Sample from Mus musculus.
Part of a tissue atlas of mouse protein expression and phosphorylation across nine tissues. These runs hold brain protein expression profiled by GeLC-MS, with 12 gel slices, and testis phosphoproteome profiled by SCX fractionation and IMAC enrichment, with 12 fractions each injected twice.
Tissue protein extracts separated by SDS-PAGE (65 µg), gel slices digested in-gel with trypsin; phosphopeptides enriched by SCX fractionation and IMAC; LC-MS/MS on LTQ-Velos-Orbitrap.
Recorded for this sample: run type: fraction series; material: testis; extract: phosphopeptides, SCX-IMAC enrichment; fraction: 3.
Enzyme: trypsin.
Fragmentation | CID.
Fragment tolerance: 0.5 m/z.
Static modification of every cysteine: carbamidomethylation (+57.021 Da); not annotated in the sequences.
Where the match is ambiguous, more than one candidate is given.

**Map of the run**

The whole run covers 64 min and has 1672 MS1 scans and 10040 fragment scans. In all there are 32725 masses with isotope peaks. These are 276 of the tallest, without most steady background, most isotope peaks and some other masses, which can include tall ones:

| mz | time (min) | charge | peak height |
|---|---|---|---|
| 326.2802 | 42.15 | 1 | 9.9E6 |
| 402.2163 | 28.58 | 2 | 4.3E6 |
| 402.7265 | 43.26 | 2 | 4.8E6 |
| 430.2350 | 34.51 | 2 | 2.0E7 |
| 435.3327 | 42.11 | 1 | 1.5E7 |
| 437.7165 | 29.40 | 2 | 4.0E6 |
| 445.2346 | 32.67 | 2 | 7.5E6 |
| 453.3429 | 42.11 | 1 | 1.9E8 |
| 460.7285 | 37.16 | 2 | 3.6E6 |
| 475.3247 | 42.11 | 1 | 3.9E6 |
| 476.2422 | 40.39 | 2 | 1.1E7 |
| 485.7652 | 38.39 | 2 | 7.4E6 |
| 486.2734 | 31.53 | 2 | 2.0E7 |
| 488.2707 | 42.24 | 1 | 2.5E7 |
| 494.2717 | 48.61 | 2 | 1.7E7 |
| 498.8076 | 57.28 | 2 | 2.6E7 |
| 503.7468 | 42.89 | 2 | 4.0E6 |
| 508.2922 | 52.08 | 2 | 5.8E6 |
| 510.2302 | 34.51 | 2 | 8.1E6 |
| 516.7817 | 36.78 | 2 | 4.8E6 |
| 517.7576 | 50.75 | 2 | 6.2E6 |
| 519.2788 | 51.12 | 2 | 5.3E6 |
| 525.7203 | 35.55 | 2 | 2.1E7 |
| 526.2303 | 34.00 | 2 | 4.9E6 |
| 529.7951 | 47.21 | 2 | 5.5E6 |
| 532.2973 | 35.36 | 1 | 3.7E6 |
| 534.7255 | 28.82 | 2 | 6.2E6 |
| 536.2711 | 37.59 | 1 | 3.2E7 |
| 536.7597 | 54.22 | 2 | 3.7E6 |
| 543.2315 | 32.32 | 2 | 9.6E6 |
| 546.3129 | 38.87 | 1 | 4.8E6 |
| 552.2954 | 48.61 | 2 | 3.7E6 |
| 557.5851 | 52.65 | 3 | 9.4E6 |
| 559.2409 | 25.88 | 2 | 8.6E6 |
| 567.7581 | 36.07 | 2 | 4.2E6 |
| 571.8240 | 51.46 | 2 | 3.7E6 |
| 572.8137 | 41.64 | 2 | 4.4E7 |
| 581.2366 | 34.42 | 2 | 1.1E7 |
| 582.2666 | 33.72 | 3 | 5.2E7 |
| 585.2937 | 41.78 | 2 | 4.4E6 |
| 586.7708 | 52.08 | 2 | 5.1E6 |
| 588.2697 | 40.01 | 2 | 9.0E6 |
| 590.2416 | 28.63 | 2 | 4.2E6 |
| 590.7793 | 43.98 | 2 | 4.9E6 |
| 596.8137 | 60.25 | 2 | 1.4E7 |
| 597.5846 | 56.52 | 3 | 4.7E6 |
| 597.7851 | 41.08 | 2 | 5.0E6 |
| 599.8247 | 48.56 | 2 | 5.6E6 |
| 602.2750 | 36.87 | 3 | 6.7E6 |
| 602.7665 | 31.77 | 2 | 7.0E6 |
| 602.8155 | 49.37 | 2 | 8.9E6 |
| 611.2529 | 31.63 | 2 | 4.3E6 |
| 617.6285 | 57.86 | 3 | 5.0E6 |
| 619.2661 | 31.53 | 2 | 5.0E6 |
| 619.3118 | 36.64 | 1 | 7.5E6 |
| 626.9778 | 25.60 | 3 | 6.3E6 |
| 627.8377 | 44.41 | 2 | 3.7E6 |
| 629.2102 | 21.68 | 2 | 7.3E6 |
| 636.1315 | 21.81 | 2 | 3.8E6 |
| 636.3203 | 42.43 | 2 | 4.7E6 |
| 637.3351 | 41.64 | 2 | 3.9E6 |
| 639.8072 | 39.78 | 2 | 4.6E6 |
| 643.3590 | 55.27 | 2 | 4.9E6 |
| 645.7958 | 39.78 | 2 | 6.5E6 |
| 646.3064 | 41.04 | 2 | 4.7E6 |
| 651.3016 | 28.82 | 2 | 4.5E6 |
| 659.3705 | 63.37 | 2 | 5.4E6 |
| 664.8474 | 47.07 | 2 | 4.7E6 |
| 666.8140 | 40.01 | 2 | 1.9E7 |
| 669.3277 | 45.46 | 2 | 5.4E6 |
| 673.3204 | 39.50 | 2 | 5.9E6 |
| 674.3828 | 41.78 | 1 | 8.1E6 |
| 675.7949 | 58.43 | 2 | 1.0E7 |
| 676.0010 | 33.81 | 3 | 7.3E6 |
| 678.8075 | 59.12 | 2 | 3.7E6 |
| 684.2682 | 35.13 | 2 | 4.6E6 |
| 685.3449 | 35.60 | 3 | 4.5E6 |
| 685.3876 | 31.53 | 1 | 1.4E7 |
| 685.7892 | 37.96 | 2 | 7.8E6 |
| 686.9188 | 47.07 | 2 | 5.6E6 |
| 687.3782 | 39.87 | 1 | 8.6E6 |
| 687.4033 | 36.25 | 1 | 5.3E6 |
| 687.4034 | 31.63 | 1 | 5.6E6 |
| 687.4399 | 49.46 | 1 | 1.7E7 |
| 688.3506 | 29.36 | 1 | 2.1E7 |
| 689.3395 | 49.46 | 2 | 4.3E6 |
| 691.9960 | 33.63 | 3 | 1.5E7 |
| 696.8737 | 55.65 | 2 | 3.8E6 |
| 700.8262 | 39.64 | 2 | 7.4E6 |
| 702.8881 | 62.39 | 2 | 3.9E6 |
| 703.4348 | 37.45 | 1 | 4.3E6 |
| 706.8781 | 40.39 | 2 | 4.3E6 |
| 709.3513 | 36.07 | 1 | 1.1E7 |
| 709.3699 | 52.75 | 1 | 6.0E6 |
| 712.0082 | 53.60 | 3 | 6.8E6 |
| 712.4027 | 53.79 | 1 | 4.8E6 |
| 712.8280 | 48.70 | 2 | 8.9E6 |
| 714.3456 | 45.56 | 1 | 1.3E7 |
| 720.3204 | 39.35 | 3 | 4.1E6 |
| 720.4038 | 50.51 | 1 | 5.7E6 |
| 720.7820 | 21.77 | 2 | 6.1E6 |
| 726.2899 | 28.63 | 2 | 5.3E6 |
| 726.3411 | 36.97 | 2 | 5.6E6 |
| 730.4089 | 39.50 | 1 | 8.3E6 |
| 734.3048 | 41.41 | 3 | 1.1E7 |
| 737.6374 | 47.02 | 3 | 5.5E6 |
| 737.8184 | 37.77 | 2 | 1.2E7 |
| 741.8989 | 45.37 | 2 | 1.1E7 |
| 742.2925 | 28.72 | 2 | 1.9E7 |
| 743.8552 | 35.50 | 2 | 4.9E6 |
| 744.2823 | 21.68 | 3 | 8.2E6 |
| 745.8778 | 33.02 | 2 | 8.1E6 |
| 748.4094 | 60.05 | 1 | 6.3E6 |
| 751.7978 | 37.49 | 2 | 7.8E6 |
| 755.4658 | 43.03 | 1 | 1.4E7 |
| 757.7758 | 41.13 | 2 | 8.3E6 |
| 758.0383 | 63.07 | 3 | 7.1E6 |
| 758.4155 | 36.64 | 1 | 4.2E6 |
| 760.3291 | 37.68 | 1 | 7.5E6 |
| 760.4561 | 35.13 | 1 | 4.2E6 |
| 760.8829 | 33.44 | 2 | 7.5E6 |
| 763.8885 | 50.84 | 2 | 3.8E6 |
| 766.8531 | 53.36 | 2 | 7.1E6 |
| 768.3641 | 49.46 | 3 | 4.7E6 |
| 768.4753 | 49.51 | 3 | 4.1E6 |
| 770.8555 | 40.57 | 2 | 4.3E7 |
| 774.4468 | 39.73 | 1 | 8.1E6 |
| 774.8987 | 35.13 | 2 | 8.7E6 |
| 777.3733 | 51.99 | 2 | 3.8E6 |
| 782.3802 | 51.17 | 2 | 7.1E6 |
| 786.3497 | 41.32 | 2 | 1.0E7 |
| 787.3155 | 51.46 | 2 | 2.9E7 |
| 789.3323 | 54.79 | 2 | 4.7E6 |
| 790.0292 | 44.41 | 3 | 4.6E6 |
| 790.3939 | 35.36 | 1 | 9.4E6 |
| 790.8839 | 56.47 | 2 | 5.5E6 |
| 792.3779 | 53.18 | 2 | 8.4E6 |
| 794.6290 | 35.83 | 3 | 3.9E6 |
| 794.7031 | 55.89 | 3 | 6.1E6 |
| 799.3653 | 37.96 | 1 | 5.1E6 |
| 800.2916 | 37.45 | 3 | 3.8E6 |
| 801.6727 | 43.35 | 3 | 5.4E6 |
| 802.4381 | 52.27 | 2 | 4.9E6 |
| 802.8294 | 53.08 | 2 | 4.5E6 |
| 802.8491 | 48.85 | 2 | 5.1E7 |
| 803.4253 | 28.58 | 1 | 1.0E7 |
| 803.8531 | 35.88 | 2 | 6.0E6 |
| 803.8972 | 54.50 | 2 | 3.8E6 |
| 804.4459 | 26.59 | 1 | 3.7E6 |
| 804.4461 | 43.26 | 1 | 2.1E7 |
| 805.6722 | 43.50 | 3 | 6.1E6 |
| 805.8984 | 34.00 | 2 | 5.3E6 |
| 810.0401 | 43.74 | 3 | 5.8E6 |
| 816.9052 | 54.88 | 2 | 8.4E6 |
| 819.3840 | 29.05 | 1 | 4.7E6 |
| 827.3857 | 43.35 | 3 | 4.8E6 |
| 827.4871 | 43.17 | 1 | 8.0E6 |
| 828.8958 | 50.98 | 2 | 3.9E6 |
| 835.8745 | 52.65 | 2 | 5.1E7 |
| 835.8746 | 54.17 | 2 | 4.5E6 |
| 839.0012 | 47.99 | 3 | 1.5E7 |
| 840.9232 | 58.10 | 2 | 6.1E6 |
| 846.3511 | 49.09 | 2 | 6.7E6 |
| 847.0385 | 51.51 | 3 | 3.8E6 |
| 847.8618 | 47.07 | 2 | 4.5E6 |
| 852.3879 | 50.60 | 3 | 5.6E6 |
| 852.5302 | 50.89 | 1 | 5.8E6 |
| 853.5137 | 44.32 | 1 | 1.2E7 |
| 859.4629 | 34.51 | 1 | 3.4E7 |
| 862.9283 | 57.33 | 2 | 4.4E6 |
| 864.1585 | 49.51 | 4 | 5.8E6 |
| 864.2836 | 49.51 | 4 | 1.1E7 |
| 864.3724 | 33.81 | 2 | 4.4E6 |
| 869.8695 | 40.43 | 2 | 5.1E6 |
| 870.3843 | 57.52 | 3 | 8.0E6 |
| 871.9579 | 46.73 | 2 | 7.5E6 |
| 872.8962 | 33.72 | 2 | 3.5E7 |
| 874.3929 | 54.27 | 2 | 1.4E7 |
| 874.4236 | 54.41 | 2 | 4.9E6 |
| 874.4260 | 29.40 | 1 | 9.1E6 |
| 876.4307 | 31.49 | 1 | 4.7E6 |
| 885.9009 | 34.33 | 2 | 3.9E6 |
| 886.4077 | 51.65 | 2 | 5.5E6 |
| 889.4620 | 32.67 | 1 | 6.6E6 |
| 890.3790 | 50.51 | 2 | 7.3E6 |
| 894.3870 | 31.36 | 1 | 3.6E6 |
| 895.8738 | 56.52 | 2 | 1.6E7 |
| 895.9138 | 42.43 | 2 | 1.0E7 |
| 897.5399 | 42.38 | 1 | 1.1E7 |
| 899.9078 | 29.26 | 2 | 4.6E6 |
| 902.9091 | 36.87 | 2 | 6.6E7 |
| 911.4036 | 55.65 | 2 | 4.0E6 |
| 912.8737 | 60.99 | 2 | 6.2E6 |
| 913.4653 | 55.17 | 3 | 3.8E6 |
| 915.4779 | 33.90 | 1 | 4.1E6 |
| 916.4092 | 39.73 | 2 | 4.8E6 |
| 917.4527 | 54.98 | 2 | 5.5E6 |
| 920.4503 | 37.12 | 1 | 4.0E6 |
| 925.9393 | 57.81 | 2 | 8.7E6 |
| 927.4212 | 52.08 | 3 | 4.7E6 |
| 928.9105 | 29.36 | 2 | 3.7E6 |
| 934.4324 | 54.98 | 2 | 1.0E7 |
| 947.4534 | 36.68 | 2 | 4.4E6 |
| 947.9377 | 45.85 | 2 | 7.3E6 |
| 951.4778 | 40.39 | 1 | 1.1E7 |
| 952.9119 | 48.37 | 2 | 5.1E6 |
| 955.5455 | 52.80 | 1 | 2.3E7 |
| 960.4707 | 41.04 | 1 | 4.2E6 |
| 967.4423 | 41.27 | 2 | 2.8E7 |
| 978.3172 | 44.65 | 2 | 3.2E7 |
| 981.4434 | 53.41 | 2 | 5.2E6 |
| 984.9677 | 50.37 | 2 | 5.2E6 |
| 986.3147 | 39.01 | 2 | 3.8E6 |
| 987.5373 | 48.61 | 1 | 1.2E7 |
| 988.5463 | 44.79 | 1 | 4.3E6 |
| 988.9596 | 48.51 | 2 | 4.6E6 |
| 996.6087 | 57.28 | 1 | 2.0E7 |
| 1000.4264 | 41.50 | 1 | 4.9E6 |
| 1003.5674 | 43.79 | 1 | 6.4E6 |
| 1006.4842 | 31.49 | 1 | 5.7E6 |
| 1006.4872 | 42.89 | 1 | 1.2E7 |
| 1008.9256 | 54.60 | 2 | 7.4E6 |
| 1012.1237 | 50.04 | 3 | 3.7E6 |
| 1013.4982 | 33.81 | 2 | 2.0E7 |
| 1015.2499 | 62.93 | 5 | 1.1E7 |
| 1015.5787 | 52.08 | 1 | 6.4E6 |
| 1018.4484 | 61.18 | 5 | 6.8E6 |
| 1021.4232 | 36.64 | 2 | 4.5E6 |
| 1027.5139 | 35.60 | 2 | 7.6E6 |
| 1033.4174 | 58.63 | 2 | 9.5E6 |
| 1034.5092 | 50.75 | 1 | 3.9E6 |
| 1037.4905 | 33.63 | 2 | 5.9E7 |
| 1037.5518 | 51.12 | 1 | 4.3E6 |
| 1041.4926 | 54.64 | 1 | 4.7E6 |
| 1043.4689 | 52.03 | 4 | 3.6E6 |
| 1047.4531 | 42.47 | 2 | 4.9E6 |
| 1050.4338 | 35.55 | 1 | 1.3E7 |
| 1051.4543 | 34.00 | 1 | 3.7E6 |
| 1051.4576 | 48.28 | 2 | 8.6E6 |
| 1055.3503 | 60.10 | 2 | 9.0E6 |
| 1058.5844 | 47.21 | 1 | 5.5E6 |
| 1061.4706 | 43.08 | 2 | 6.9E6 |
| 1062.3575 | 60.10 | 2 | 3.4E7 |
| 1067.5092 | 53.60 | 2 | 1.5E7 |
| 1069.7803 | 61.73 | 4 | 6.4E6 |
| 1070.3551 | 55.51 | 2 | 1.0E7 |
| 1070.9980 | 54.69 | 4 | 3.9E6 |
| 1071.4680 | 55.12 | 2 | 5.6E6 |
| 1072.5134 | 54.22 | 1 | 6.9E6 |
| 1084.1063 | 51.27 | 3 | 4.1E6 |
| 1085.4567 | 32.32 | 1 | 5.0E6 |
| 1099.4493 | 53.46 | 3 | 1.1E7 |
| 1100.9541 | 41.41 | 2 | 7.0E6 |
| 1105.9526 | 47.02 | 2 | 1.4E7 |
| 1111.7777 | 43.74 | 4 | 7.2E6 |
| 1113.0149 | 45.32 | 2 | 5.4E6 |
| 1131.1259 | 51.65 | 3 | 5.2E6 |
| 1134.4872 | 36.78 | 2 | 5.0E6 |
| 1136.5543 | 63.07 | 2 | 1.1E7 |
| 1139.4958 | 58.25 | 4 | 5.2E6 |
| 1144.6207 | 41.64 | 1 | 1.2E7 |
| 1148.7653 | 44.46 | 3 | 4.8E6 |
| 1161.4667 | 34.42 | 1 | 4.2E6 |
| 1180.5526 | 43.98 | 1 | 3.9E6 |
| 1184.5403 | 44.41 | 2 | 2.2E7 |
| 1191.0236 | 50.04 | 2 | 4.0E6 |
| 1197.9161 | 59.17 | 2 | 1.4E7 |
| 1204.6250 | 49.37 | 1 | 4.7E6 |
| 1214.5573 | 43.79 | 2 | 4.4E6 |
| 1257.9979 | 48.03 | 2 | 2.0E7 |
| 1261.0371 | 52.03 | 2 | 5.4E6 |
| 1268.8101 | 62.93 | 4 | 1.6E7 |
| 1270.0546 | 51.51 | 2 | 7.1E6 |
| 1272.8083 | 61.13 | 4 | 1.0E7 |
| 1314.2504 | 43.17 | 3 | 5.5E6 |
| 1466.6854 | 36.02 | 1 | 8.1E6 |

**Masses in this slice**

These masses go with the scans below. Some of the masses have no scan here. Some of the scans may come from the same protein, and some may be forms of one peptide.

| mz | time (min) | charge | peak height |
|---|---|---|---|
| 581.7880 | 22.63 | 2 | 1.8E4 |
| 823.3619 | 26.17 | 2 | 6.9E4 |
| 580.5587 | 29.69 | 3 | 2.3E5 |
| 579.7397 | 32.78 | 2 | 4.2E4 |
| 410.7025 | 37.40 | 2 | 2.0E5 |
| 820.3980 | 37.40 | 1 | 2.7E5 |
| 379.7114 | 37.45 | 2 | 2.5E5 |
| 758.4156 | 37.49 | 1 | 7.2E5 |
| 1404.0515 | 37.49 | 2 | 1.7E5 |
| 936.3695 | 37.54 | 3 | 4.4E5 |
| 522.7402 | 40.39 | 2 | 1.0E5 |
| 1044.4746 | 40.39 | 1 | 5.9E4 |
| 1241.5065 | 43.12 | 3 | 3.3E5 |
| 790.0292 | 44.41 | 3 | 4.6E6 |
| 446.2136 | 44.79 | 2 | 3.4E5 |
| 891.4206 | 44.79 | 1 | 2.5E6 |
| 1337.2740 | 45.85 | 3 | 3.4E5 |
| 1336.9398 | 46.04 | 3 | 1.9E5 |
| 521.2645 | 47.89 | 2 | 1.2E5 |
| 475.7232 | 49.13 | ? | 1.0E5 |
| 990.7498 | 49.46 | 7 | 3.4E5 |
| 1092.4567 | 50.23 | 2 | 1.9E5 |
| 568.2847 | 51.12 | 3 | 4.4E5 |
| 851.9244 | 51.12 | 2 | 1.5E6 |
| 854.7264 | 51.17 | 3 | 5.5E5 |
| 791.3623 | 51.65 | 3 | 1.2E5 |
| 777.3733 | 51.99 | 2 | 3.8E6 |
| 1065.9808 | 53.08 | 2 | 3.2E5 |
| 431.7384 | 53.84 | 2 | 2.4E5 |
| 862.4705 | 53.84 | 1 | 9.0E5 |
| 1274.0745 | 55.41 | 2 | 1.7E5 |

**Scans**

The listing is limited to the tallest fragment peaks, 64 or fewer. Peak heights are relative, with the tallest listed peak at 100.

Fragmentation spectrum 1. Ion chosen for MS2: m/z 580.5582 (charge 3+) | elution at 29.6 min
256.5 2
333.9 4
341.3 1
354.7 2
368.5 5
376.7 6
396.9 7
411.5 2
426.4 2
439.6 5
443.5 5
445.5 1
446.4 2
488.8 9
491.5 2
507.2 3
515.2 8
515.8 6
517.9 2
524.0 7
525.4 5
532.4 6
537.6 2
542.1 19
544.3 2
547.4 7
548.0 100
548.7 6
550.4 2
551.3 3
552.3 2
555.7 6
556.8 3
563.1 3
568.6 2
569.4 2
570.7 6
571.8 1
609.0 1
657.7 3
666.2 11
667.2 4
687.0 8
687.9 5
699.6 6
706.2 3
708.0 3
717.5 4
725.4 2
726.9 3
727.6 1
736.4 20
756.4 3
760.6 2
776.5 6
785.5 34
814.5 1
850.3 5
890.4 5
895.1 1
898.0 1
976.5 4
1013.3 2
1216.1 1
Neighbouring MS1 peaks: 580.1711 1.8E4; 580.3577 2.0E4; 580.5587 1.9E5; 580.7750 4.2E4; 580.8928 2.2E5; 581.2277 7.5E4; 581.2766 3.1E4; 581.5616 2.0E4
Explained peaks:
b7-H3PO4^2 376.7
y8-H3PO4^2 396.9
b9-H3PO4^2 488.8
precursor-H3PO4^3 548.0
y5-H2O 551.3
y5 569.4
y11^2 657.7
y6 666.2
y6+i 667.2
y12-H3PO4^2 687.0
b13-H3PO4^2 699.6
y13^2 785.5
b7 850.3
b9-H3PO4 976.5
Proposed sequence: GIVRS[+79.9663]PCGS[+79.9663]PTGS[+79.9663]PK
Probability correct: 95%
Source protein: E3 ubiquitin-protein ligase CBL-B (Cblb, Q3TTA7)

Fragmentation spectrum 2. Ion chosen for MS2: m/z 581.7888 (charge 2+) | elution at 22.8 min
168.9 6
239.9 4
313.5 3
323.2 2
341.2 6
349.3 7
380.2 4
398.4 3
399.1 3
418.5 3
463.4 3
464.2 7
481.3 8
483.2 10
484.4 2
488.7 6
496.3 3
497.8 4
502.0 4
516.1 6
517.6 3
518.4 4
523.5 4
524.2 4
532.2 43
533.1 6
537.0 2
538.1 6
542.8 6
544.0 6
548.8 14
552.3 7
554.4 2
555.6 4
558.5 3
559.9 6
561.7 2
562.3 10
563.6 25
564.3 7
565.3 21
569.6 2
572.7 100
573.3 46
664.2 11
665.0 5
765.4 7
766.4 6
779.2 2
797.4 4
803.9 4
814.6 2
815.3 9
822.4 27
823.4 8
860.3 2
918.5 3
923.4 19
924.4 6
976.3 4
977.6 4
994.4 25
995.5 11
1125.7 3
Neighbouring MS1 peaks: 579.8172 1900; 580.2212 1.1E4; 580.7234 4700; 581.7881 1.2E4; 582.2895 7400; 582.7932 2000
Explained peaks: none
Proposed sequence: unassigned

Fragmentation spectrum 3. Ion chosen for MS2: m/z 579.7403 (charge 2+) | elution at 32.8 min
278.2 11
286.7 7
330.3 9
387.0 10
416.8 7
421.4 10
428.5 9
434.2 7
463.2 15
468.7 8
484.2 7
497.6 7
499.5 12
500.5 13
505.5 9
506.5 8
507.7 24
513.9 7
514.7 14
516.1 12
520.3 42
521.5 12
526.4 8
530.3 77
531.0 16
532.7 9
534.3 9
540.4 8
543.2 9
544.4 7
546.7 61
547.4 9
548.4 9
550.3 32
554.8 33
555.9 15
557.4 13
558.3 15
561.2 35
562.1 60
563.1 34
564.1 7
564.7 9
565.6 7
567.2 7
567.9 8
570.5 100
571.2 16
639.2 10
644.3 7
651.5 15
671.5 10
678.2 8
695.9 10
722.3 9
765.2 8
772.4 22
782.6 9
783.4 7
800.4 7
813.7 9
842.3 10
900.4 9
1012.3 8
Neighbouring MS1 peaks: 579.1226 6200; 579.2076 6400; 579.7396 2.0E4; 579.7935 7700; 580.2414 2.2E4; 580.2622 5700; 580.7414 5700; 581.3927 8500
Explained peaks:
y4 463.2
y5 520.3
y5+i 521.5
precursor-H2O^2 570.5
b5 639.2
y6 651.5
b6-H2O 678.2
y7 722.3
b7-H2O 765.2
b7 783.4
b9 1012.3
Proposed sequence: [+43.0058]-DYDAMGSQTK
Probability correct: 85%
Source protein: RuvB-like 2 (Ruvbl2, Q9WTM5)

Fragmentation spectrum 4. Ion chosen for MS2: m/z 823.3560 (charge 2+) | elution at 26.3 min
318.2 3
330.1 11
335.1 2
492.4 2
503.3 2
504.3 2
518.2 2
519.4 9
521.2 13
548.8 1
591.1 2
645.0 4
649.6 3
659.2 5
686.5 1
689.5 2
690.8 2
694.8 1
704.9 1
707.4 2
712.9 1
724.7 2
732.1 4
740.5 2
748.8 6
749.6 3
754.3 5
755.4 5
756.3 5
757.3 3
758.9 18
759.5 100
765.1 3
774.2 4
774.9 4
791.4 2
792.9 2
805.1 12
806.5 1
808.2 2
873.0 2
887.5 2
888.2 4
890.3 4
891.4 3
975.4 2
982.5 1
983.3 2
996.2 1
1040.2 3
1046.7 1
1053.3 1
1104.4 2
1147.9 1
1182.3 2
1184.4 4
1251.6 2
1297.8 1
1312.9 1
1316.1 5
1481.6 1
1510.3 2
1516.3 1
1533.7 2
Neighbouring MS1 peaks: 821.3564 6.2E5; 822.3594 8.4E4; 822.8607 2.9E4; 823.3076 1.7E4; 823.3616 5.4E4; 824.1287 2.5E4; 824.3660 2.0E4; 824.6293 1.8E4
Explained peaks: none
Proposed sequence: no reliable match

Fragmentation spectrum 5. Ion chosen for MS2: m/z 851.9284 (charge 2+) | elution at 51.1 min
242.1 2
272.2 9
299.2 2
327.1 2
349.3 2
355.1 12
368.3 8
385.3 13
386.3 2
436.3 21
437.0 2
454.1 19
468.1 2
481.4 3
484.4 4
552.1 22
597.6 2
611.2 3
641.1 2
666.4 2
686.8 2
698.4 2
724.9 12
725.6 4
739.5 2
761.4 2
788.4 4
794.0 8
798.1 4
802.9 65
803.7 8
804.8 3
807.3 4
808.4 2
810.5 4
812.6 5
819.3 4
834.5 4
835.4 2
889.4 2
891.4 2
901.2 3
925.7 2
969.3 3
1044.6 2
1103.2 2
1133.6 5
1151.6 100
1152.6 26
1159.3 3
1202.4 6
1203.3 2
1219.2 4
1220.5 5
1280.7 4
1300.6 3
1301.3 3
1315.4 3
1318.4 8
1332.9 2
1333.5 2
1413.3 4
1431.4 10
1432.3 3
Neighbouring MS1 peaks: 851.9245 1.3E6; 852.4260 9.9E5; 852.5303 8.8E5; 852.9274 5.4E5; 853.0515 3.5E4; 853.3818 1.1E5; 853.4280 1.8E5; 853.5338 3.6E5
Explained peaks:
y2 272.2
y3-NH3 368.3
y3 385.3
y3+i 386.3
b5-H3PO4 454.1
y4 484.4
b5 552.1
y6 698.4
y13^2 724.9
precursor-H3PO4^2 802.9
y10-H2O 1133.6
y10 1151.6
y10+i 1152.6
b11-NH3 1202.4
b11-NH3+i 1203.3
b12-H3PO4 1220.5
y11 1280.7
b12-H2O 1300.6
b12 1318.4
b13-H3PO4 1333.5
b13 1431.4
b13+i 1432.3
Proposed sequence: SS[+79.9663]PAEPELNTIVIPR
Probability correct: 95%
Next best: S[+79.9663]SPAEPELNTIVIPR (prob. 5%)
Source protein: Sentrin-specific protease 6 (Senp6, Q6P7W0)

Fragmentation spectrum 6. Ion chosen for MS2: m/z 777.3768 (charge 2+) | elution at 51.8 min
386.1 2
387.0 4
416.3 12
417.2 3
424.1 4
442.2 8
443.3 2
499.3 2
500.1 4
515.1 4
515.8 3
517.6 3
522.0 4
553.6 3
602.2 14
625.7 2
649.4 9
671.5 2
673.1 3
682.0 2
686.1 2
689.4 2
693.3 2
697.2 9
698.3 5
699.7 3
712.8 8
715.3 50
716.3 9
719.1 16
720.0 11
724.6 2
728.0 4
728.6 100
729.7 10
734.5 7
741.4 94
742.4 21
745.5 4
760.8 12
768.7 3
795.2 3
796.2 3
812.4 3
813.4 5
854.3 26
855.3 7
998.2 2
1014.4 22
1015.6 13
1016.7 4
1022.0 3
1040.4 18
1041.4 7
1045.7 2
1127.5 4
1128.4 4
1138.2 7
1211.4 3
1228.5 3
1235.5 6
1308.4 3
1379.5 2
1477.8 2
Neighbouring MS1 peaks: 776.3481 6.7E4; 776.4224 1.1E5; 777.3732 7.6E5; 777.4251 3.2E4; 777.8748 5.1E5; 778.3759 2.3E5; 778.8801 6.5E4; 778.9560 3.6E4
Explained peaks:
y4 416.3
y4+i 417.2
b5-H3PO4 442.2
b5-H3PO4+i 443.3
y5 515.1
b5-H2O 522.0
b6-H3PO4 602.2
y12-H3PO4^2 649.4
b7-H3PO4 715.3
b7-H3PO4+i 716.3
precursor-H3PO4^2 728.6
y7 741.4
y7+i 742.4
b7-H2O 795.2
b8-H3PO4 812.4
b7 813.4
y8 854.3
y8+i 855.3
y9 1014.4
y9+i 1015.6
b10-H3PO4 1040.4
b10-H3PO4+i 1041.4
y10 1127.5
y11 1228.5
b12 1308.4
b13 1379.5
Proposed sequence: SAS[+79.9663]TLCLPEVGLAR
Probability correct: 75%
Next best: SAST[+79.9663]LCLPEVGLAR (prob. 15%); S[+79.9663]ASTLCLPEVGLAR (prob. 10%)
Source protein: Rhophilin-2 (Rhpn2, Q8BWR8)

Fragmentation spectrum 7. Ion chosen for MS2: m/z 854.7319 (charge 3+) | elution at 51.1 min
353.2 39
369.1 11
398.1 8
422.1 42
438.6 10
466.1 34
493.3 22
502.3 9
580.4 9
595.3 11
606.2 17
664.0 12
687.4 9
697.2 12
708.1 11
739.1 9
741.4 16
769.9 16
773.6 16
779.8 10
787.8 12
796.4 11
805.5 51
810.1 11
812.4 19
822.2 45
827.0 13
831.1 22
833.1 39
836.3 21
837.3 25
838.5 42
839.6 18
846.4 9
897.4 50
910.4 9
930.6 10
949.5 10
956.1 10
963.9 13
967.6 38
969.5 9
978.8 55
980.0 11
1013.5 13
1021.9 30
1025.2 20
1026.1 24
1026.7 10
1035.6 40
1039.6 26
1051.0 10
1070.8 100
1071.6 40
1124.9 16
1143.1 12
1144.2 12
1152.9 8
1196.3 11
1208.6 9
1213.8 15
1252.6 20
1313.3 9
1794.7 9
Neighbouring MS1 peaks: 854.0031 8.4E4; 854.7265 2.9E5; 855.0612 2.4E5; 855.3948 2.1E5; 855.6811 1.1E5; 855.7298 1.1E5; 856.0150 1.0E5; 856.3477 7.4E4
Explained peaks:
y3 422.1
y4 493.3
y5 606.2
precursor-H3PO4^3 822.2
b15^2 833.1
y14^2 838.5
b16^2 897.4
y16^2 967.6
y8 969.5
b17^2 978.8
b19-H3PO4^2 1021.9
b18^2 1035.6
b19^2 1070.8
y19^2 1124.9
b21^2 1208.6
Proposed sequence: LLSTVDQES[+79.9663]PAQEDAEYLAFQK
Probability correct: 85%
Source protein: Zinc finger CCCH-type with G patch domain-containing protein (Zgpat, Q8VDM1)

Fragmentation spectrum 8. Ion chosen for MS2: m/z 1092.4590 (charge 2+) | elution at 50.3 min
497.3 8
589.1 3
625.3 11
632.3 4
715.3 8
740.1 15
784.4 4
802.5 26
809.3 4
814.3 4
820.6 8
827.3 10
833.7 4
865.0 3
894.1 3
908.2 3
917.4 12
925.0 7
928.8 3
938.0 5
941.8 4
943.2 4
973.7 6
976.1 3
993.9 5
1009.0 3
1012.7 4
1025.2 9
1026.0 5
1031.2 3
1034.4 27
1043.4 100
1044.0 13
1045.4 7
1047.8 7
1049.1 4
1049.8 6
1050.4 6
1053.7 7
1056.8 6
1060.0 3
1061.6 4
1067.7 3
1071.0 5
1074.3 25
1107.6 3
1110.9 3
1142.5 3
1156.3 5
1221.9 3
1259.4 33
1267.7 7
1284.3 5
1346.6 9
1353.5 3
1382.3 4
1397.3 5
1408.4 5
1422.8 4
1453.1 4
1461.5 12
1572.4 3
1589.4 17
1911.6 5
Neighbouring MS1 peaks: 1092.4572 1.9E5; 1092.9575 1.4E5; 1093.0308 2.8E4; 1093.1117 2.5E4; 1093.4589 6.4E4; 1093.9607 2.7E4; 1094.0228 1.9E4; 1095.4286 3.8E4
Explained peaks:
b5-H3PO4 497.3
b6-H3PO4 625.3
y5 715.3
b7-H3PO4 740.1
y6-H2O 784.4
y6 802.5
b8-H3PO4 827.3
b8-NH3 908.2
y7 917.4
precursor-H3PO4^2 1043.4
y11 1259.4
b13-H3PO4 1284.3
y12 1346.6
b13 1382.3
y13 1461.5
y14 1589.4
b18-H3PO4 1911.6
Proposed sequence: AS[+79.9663]WGLQDSPGSTDSPWQER
Probability correct: 99%
Source protein: Inner centromere protein (Incenp, Q9WU62)

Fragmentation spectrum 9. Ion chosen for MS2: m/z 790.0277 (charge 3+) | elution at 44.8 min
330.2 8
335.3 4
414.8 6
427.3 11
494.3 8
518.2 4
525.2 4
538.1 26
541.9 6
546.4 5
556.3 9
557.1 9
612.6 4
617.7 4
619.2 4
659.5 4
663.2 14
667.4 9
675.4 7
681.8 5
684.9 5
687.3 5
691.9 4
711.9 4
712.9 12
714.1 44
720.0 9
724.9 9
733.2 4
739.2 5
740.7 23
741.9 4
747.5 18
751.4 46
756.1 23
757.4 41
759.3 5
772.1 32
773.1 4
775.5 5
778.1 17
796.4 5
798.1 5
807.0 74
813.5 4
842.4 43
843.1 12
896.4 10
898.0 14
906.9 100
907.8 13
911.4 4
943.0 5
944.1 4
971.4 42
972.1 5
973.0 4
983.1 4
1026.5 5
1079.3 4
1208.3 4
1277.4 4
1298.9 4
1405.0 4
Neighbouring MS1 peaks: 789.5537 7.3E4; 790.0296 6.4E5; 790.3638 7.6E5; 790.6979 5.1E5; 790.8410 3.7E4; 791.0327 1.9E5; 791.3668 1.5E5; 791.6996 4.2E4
Explained peaks:
b4 427.3
b5-H2O 538.1
y10^2 541.9
b5 556.3
y13^2 663.2
b6-H2O 667.4
y14^2 712.9
precursor-H3PO4^3 757.4
b8-NH3 796.4
y16^2 807.0
b8 813.5
y17^2 842.4
y18-H2O^2 898.0
y18^2 906.9
y19^2 971.4
b10-NH3 1026.5
Proposed sequence: [-17.0265]-QVDTEEAGMVTAATASNVKAS[+79.9663]PK
Probability correct: 80%
Next best: [-17.0265]-QVDTEEAGMVTAATAS[+79.9663]NVKASPK (prob. 10%); [-17.0265]-QVDTEEAGMVTAAT[+79.9663]ASNVKASPK (prob. 5%)
Source protein: PC4 and SFRS1-interacting protein (Psip1, Q99JF8)

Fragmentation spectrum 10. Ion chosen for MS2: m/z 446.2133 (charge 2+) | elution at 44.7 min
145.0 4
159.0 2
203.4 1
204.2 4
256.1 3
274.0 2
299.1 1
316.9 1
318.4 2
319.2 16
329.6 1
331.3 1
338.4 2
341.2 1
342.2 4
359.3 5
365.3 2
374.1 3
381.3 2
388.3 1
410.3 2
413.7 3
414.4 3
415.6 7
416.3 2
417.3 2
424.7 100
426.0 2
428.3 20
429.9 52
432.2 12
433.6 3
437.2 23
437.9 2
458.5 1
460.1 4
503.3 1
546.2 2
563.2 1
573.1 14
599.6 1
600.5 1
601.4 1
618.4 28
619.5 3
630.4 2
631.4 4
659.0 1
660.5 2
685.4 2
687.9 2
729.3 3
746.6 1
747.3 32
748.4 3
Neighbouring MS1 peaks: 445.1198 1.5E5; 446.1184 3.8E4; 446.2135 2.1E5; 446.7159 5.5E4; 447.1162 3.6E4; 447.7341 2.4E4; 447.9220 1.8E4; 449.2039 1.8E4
Explained peaks:
b1 145.0
y2 204.2
b2-H2O 256.1
b2 274.0
y3 319.2
y6^2 374.1
y4 or a3 432.2
precursor-H2O^2 437.2
b3 460.1
b4 573.1
y5 618.4
y5+i 619.5
y6-H2O 729.3
y6 747.3
y6+i 748.4
Proposed sequence: [+43.0058]-TEWLDGK
Probability correct: 90%
Source protein: Peptidyl-prolyl cis-trans isomerase A (Ppia, P17742)

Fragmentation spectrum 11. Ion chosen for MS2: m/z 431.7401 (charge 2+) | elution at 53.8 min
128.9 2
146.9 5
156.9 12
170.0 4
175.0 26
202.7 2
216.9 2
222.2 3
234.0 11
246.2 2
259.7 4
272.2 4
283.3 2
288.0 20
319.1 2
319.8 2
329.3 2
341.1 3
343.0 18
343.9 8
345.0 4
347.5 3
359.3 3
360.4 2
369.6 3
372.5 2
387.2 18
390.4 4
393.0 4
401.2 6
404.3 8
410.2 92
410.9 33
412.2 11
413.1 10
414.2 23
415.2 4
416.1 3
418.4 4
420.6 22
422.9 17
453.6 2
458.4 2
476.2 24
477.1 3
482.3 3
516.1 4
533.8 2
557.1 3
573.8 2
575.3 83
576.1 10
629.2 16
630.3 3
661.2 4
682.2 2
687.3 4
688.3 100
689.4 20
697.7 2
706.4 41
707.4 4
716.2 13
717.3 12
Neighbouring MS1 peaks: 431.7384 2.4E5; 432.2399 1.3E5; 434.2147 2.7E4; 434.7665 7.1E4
Explained peaks:
b1 175.0
y2 234.0
b2 288.0
b3 387.2
precursor-H2O^2 422.9
y4 476.2
y4+i 477.1
b4 516.1
y5 575.3
y5+i 576.1
b5 629.2
b5+i 630.3
y6 688.3
y6+i 689.4
b6 716.2
Proposed sequence: [+43.0058]-MLVELSK
Probability correct: 90%
Source protein: T-complex protein 1 subunit delta (Cct4, P80315)

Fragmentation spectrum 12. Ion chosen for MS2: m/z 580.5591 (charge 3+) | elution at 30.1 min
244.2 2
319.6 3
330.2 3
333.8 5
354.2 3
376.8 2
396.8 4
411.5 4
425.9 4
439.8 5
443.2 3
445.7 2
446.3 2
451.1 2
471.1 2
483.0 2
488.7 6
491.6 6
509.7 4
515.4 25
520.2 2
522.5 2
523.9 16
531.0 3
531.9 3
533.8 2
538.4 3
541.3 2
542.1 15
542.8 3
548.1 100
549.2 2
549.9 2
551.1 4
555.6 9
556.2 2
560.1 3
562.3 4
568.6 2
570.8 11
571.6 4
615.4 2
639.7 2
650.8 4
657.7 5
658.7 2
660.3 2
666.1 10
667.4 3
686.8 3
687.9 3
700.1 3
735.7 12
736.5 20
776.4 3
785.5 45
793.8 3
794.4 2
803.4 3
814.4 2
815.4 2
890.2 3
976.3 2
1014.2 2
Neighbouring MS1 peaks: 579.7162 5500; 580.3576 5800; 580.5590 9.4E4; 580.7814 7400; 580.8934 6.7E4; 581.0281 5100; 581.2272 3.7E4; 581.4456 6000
Same precursor as scan 1. Shared peaks include that scan's y6, y11^2 and y13^2.
Explained peaks:
y8-H3PO4^2 396.8
y5-H3PO4 471.1
b9-H3PO4^2 488.7
y13^3 523.9
precursor-H3PO4^3 548.1
y5-H2O 551.1
y14-H2O^3 555.6
y11^2 657.7
y6 666.1
y12-H3PO4^2 686.8
y12^2 735.7
y13-H3PO4^2 736.5
y13^2 785.5
b9-H3PO4 976.3
Proposed sequence: GIVRS[+79.9663]PCGS[+79.9663]PTGS[+79.9663]PK
Probability correct: 95%
Source protein: E3 ubiquitin-protein ligase CBL-B (Cblb, Q3TTA7)

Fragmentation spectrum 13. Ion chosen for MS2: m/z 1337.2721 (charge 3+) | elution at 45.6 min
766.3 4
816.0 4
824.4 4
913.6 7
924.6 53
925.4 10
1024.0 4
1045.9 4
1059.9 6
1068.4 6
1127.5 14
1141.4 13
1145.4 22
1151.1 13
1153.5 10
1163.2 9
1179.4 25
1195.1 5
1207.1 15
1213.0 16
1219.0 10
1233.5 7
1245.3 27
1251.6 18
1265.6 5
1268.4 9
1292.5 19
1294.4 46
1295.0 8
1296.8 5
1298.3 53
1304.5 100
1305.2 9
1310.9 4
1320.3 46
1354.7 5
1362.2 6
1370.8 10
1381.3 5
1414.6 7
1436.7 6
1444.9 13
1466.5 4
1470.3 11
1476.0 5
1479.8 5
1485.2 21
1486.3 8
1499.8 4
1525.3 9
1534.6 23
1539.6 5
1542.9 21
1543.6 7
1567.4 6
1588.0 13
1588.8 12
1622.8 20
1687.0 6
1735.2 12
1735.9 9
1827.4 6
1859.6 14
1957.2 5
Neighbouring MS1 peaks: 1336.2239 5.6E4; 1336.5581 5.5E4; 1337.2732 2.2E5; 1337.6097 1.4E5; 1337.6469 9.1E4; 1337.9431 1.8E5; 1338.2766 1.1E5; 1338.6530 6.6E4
Explained peaks:
y8 924.6
y21^2 or b13-H3PO4 1145.4
y10 1153.5
b25-H3PO4^2 1207.1
y34^3 or y35-H3PO4^3 1219.0
y11-NH3 or y35^3 1251.6
y11 1268.4
y36^3 1294.4
precursor-H3PO4^3 1304.5
b27-H2O^2 1362.2
b29-H2O^2 1470.3
y27^2 1476.0
b30-H2O^2 or b30-NH3^2 1534.6
b31-H3PO4^2 1542.9
y29^2 1588.0
b17-H3PO4 1622.8
y32-H3PO4^2 1687.0
y32^2 1735.9
y35-H3PO4^2 1827.4
Proposed sequence: GAEPSPGGT[+79.9663]PQPSRPGS[+79.9663]PTGPPEVITEDTQPPQLGQER selected as M+1
Probability correct: 30%
Next best: GAEPSPGGT[+79.9663]PQPS[+79.9663]RPGSPTGPPEVITEDTQPPQLGQER selected as M+1 (prob. 25%); GAEPS[+79.9663]PGGTPQPSRPGS[+79.9663]PTGPPEVITEDTQPPQLGQER selected as M+1 (prob. 10%); GAEPS[+79.9663]PGGTPQPS[+79.9663]RPGSPTGPPEVITEDTQPPQLGQER selected as M+1 (prob. 10%)
Source protein: B-cell CLL/lymphoma 7 protein family member C (Bcl7c, O08664), if the peptide is right

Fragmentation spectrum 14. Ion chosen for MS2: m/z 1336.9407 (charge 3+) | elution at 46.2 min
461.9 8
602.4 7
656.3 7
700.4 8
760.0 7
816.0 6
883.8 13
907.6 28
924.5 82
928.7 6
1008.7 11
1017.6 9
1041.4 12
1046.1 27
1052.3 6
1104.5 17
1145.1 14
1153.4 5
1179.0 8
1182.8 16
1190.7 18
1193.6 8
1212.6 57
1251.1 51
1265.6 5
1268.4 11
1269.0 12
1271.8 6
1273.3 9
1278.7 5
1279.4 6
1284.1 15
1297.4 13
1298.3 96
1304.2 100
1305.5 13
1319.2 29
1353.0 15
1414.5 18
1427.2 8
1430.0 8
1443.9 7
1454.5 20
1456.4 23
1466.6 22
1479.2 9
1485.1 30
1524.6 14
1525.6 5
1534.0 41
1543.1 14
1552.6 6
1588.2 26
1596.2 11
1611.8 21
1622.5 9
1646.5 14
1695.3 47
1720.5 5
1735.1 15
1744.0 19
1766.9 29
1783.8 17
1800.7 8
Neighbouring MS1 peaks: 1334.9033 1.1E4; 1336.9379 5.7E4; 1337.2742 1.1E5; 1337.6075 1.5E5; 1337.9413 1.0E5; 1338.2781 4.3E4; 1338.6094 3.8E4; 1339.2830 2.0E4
Explained peaks:
y5 602.4
y8 924.5
y18^2 1017.6
b11-H2O 1041.4
y19^2 1046.1
y9 1052.3
y21^2 1145.1
y10 1153.4
b24-H2O^2 1190.7
y35^3 1251.1
precursor-H3PO4^3 1304.2
y24^2 1305.5
b29-H3PO4^2 1430.0
b29^2 1479.2
b30-H2O^2 1534.0
b30^2 or b31-H3PO4^2 1543.1
y29^2 1588.2
y14 1611.8
y33-H3PO4^2 or b33-H2O^2 1695.3
b17 1720.5
b18-NH3 1800.7
Proposed sequence: GAEPS[+79.9663]PGGTPQPSRPGS[+79.9663]PTGPPEVITEDTQPPQLGQER
Probability correct: 70%
Next best: GAEPS[+79.9663]PGGTPQPS[+79.9663]RPGSPTGPPEVITEDTQPPQLGQER (prob. 10%)
Source protein: B-cell CLL/lymphoma 7 protein family member C (Bcl7c, O08664), if the peptide is right

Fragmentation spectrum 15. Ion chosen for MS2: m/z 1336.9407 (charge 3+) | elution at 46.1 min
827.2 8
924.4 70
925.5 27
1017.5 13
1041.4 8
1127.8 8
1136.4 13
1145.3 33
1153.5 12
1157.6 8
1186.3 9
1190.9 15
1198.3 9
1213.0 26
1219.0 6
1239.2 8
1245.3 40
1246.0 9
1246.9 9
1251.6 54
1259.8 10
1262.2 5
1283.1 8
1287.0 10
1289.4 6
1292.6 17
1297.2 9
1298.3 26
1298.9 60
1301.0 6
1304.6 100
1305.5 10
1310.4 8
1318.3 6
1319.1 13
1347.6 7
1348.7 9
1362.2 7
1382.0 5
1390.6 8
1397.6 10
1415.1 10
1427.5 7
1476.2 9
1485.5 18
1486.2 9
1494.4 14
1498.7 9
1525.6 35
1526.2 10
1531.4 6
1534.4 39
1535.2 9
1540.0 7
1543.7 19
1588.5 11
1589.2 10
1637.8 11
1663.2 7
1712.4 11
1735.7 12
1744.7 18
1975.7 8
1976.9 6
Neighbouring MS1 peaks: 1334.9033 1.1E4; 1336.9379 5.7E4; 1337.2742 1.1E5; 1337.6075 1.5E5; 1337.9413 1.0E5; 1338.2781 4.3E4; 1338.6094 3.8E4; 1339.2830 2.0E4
Explained peaks:
y8 924.4
y8+i 925.5
y18^2 1017.5
b11-H2O 1041.4
y21^2 1145.3
y10 1153.5
y35^3 or y11-NH3 1251.6
precursor-H3PO4^3 1304.6
b27-H2O^2 1362.2
y12 1397.6
y26^2 1427.5
y27^2 1476.2
b30-H3PO4^2 1494.4
y13 1498.7
a16 1525.6
b30-H2O^2 1534.4
y28^2 1540.0
y29^2 1588.5
y33^2 1744.7
b20 1975.7
b20+i 1976.9
Proposed sequence: GAEPS[+79.9663]PGGTPQPSRPGS[+79.9663]PTGPPEVITEDTQPPQLGQER
Probability correct: 55%
Next best: GAEPS[+79.9663]PGGTPQPS[+79.9663]RPGSPTGPPEVITEDTQPPQLGQER (prob. 10%); GAEPSPGGT[+79.9663]PQPSRPGS[+79.9663]PTGPPEVITEDTQPPQLGQER (prob. 10%); GAEPS[+79.9663]PGGT[+79.9663]PQPSRPGSPTGPPEVITEDTQPPQLGQER (prob. 5%)
Source protein: B-cell CLL/lymphoma 7 protein family member C (Bcl7c, O08664)

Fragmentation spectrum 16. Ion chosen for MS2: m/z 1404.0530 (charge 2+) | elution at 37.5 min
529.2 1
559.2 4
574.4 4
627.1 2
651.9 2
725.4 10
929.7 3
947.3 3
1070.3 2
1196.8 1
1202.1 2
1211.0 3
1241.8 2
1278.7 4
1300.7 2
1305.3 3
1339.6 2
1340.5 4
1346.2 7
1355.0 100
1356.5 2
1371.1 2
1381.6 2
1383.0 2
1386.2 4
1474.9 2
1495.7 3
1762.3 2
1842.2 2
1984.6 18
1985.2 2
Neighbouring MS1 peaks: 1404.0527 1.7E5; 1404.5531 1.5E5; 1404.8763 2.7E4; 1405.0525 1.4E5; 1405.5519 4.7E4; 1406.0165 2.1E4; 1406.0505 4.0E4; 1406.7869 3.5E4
Explained peaks:
b4 559.2
y6 574.4
b6-H3PO4 725.4
y9 947.3
y12 1278.7
precursor-H3PO4^2 1355.0
y14 1495.7
y19 1984.6
Proposed sequence: [+42.0106]-MDRNPS[+79.9663]PPPPTCGSEDEEDLGGGDR
Probability correct: 85%
Source protein: Protein SAAL1 (Saal1, Q9D2C2)

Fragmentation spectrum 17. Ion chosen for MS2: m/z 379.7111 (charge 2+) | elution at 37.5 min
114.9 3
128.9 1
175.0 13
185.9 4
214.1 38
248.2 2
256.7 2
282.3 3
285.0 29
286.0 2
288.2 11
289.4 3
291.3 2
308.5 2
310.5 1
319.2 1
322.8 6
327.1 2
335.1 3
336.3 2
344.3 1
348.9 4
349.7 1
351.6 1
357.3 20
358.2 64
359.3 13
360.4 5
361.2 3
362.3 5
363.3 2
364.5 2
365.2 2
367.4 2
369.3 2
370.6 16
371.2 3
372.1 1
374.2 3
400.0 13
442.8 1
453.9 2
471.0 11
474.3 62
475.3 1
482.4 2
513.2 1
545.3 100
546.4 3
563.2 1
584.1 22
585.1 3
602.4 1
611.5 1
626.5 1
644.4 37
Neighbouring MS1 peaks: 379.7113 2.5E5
Explained peaks:
b1 114.9
y1 175.0
a2 185.9
b2 214.1
b3 285.0
y2 288.2
y6^2 322.8
precursor-H2O^2 370.6
b4 400.0
b5 471.0
y4 474.3
y4+i 475.3
y5 545.3
y5+i 546.4
b6 584.1
b6+i 585.1
y6 644.4
Proposed sequence: [+43.0058]-AVADAIR
Probability correct: 90%
Source protein: T-complex protein 1 subunit delta (Cct4, P80315)

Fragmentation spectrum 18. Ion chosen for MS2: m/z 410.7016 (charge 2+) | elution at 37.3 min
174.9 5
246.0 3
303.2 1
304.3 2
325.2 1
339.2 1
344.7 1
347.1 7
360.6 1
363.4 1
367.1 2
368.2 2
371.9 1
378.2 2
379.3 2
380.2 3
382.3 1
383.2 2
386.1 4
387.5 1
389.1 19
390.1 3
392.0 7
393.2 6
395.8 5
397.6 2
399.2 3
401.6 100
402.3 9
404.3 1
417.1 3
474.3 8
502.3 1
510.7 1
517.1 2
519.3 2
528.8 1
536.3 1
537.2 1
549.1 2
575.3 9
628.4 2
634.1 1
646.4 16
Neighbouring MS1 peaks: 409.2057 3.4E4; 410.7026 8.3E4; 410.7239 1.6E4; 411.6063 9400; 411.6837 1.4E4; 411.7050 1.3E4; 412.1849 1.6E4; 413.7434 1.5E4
Explained peaks:
b2 246.0
b3 347.1
b4-H2O 386.1
y3-H2O 399.2
precursor-H2O^2 401.6
y3 417.1
y4 474.3
y5 575.3
y6 646.4
Proposed sequence: [+43.0058]-MATGLER
Probability correct: 90%
Source protein: Heterogeneous nuclear ribonucleoprotein M (Hnrnpm, Q9D0E1)

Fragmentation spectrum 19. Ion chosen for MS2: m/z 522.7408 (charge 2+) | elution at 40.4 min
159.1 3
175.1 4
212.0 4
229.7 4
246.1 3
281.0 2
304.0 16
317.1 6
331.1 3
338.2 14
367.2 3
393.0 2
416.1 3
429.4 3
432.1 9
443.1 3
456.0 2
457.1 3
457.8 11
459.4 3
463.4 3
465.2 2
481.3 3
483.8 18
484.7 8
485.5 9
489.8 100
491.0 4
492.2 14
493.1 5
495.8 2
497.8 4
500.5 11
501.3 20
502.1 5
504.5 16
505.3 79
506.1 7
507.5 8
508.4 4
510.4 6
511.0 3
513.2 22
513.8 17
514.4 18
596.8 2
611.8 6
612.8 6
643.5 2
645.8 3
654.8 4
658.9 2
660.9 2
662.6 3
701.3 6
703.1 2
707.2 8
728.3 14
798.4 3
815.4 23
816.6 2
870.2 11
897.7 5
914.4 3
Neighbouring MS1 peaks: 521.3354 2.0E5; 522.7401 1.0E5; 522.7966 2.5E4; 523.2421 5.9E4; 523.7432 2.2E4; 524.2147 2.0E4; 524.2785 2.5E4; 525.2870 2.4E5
Explained peaks:
y1 175.1
b2-H2O 212.0
b3 317.1
y2 338.2
b4 432.1
y7^2 457.8
precursor-H2O^2 513.8
b6 707.2
y5 728.3
y6-NH3 798.4
y6 815.4
y6+i 816.6
b7 870.2
y7 914.4
Proposed sequence: [+43.0058]-SVSDQFYR
Probability correct: 90%
Source protein: Eukaryotic translation initiation factor 5 (Eif5, P59325)

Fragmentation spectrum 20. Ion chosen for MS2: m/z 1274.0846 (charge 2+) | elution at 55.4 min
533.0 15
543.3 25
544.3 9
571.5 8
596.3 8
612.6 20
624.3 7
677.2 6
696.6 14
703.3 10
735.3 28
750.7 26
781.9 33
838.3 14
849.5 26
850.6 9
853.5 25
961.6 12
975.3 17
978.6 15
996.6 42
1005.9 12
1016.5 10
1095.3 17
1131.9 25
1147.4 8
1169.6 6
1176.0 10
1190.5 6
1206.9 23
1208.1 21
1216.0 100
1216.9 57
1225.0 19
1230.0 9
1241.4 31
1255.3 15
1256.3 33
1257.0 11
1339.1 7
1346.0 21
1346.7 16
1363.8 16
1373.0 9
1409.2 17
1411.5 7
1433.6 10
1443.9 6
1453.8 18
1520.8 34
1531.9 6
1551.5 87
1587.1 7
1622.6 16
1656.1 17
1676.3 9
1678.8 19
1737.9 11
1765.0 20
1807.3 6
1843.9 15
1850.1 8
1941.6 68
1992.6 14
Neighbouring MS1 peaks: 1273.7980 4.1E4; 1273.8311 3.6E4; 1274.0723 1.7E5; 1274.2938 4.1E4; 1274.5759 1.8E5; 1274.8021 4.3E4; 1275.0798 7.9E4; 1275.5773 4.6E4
Explained peaks:
b7-H2O 735.3
b10 996.6
y8 1016.5
y10 1190.5
precursor-H3PO4^2 1225.0
b12 1256.3
y13 1551.5
y14 1622.6
y17-H3PO4 1843.9
y17 1941.6
Proposed sequence: ASYANVFGDAPYTSSYLTSS[+79.9663]PIR
Probability correct: 55%
Next best: ASYANVFGDAPYTSSYLTS[+79.9663]SPIR (prob. 20%); ASYANVFGDAPYTSSYLT[+79.9663]SSPIR (prob. 10%)
Source protein: Outer dense fiber protein 2 (Odf2, A3KGV1)

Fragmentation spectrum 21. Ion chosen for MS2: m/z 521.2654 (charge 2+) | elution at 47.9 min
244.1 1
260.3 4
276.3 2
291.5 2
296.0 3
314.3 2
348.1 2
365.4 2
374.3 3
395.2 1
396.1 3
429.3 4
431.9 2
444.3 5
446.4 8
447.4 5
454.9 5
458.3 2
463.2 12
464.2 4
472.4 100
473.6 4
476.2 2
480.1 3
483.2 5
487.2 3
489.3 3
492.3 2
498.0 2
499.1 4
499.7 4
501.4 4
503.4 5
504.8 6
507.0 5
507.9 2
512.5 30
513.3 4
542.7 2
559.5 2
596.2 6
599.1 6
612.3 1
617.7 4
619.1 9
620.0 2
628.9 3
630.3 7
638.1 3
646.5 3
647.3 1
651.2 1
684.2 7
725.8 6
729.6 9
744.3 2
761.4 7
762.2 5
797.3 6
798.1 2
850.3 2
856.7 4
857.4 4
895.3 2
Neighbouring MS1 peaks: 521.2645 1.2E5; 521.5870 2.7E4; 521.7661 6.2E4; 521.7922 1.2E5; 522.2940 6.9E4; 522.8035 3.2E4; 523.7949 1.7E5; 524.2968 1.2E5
Explained peaks:
y2 260.3
b3 396.1
y4 446.4
precursor-H3PO4^2 472.4
b4 483.2
precursor-H2O^2 512.5
y5 559.5
y6 646.5
y7 761.4
Proposed sequence: S[+79.9663]IDSLSVLK
Probability correct: 98%
Source protein: Spermatogenesis associated 13 (Spata13, E9Q3I3)

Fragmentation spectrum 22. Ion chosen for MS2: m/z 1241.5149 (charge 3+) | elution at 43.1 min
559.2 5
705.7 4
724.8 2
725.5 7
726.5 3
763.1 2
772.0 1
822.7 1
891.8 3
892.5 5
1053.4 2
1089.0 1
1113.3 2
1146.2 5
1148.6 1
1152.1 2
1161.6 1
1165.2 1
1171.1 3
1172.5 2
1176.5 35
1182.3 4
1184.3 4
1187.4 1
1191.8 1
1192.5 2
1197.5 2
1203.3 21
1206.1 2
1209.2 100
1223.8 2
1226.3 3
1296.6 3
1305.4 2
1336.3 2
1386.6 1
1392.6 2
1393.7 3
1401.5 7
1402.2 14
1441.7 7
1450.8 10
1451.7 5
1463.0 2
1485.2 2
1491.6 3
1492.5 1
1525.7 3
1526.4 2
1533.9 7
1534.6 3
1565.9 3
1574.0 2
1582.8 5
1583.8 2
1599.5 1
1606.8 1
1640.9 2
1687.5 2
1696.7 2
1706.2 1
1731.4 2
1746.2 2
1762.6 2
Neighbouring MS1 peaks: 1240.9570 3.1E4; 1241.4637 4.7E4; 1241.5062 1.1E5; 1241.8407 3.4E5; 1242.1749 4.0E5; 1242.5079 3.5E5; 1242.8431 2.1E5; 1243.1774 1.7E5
Explained peaks:
b4 559.2
b6-H3PO4 725.5
b6-H3PO4+i 726.5
y15^2 763.1
y17^2 891.8
y22^2 1206.1
precursor-H3PO4^3 1209.2
y26^2 1402.2
y27-H2O^2 1441.7
y27^2 1450.8
b26^2 1491.6
y29^2 1582.8
Proposed sequence: [+42.0106]-MDRNPS[+79.9663]PPPPTCGS[+79.9663]EDEEDLGGGDRIGSTVYSK
Probability correct: 60%
Next best: [+42.0106]-MDRNPS[+79.9663]PPPPT[+79.9663]CGSEDEEDLGGGDRIGSTVYSK (prob. 20%)
Source protein: Protein SAAL1 (Saal1, Q9D2C2), if the peptide is right

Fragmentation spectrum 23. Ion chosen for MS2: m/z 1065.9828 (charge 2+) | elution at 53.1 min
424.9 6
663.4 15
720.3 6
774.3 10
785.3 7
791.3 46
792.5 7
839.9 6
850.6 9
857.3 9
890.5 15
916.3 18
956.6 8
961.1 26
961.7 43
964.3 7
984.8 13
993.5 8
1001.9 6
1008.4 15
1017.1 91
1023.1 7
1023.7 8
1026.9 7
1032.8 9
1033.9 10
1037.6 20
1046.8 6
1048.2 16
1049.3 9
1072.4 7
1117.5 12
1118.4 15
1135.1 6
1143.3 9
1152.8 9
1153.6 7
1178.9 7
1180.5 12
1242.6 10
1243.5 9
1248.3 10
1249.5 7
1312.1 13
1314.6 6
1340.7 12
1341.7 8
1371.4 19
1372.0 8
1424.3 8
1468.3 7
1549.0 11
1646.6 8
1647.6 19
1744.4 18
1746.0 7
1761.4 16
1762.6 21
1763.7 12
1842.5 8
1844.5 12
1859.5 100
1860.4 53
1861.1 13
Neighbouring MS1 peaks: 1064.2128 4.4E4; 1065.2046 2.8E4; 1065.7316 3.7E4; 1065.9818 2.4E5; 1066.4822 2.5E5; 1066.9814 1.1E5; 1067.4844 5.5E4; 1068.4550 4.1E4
Explained peaks:
y5 663.4
y6-NH3 774.3
b8-H3PO4 785.3
y6 791.3
y6+i 792.5
y7 890.5
b9-H3PO4 916.3
y8 961.7
precursor-H3PO4^2 1017.1
b11-H3PO4 1072.4
y10 1117.5
b12-H3PO4 1143.3
b13-H3PO4 1242.6
b13-H3PO4+i 1243.5
b13 1340.7
b13+i 1341.7
b14 1468.3
b16-H3PO4 1646.6
b17 1859.5
b17+i 1860.4
Proposed sequence: S[+79.9663]LSTNGENMGVAVQYLDPR
Probability correct: 80%
Next best: SLS[+79.9663]TNGENMGVAVQYLDPR (prob. 15%)
Source protein: Mitogen-activated protein kinase kinase kinase 3 (Map3k3, Q61084)

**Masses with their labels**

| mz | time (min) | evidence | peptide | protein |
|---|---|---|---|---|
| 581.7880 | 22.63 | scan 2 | not assigned | - |
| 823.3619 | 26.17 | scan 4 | not assigned | - |
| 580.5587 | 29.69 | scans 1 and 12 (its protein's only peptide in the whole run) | GIVRS[+79.9663]PCGS[+79.9663]PTGS[+79.9663]PK | Cblb (rests on one peptide) |
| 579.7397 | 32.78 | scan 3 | [+43.0058]-DYDAMGSQTK | Ruvbl2 |
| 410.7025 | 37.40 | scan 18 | [+43.0058]-MATGLER | Hnrnpm |
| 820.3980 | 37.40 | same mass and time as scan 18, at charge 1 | [+43.0058]-MATGLER | Hnrnpm |
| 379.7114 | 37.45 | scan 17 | [+43.0058]-AVADAIR | Cct4 |
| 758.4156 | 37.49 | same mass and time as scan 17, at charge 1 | [+43.0058]-AVADAIR | Cct4 |
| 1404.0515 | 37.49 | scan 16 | [+42.0106]-MDRNPS[+79.9663]PPPPTCGSEDEEDLGGGDR | Saal1 |
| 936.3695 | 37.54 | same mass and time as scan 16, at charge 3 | [+42.0106]-MDRNPS[+79.9663]PPPPTCGSEDEEDLGGGDR | Saal1 |
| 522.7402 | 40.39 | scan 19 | [+43.0058]-SVSDQFYR | Eif5 |
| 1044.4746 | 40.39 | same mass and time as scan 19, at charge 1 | [+43.0058]-SVSDQFYR | Eif5 |
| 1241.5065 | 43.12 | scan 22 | [+42.0106]-MDRNPS[+79.9663]PPPPTCGS[+79.9663]EDEEDLGGGDRIGSTVYSK (uncertain) | Saal1, if the peptide is right |
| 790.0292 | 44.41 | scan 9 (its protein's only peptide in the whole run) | [-17.0265]-QVDTEEAGMVTAATASNVKAS[+79.9663]PK (site uncertain) | Psip1 (rests on one peptide) |
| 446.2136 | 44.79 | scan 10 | [+43.0058]-TEWLDGK | Ppia |
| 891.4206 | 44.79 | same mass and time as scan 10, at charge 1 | [+43.0058]-TEWLDGK | Ppia |
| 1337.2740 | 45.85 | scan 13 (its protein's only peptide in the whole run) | GAEPSPGGT[+79.9663]PQPSRPGS[+79.9663]PTGPPEVITEDTQPPQLGQER selected as M+1 (only a guess) | Bcl7c, if the peptide is right (rests on one peptide) |
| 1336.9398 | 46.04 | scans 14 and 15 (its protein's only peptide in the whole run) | GAEPS[+79.9663]PGGTPQPSRPGS[+79.9663]PTGPPEVITEDTQPPQLGQER (uncertain) | Bcl7c, if the peptide is right (rests on one peptide) |
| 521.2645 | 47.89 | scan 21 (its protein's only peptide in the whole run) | S[+79.9663]IDSLSVLK | Spata13 (rests on one peptide) |
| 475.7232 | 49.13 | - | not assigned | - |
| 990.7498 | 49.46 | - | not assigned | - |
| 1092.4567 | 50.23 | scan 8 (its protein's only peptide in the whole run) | AS[+79.9663]WGLQDSPGSTDSPWQER | Incenp (rests on one peptide) |
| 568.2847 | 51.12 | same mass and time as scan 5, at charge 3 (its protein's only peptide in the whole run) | SS[+79.9663]PAEPELNTIVIPR (site uncertain) | Senp6 (rests on one peptide) |
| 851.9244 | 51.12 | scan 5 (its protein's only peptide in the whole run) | SS[+79.9663]PAEPELNTIVIPR (site uncertain) | Senp6 (rests on one peptide) |
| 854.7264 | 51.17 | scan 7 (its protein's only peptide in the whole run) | LLSTVDQES[+79.9663]PAQEDAEYLAFQK | Zgpat (rests on one peptide) |
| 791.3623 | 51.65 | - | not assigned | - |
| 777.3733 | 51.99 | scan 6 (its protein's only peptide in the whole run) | SAS[+79.9663]TLCLPEVGLAR (site uncertain) | Rhpn2 (rests on one peptide) |
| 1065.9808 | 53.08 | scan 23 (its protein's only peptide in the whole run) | S[+79.9663]LSTNGENMGVAVQYLDPR (site uncertain) | Map3k3 (rests on one peptide) |
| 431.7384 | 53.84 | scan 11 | [+43.0058]-MLVELSK | Cct4 |
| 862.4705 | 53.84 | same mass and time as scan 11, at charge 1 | [+43.0058]-MLVELSK | Cct4 |
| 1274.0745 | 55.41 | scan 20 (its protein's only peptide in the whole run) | ASYANVFGDAPYTSSYLTSS[+79.9663]PIR (site uncertain) | Odf2 (rests on one peptide) |

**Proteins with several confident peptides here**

- Scans 11 and 17: 2 peptides of T-complex protein 1 subunit delta (Cct4, P80315). These scans cover residues 43-49 and 90-96 of its 539 residues.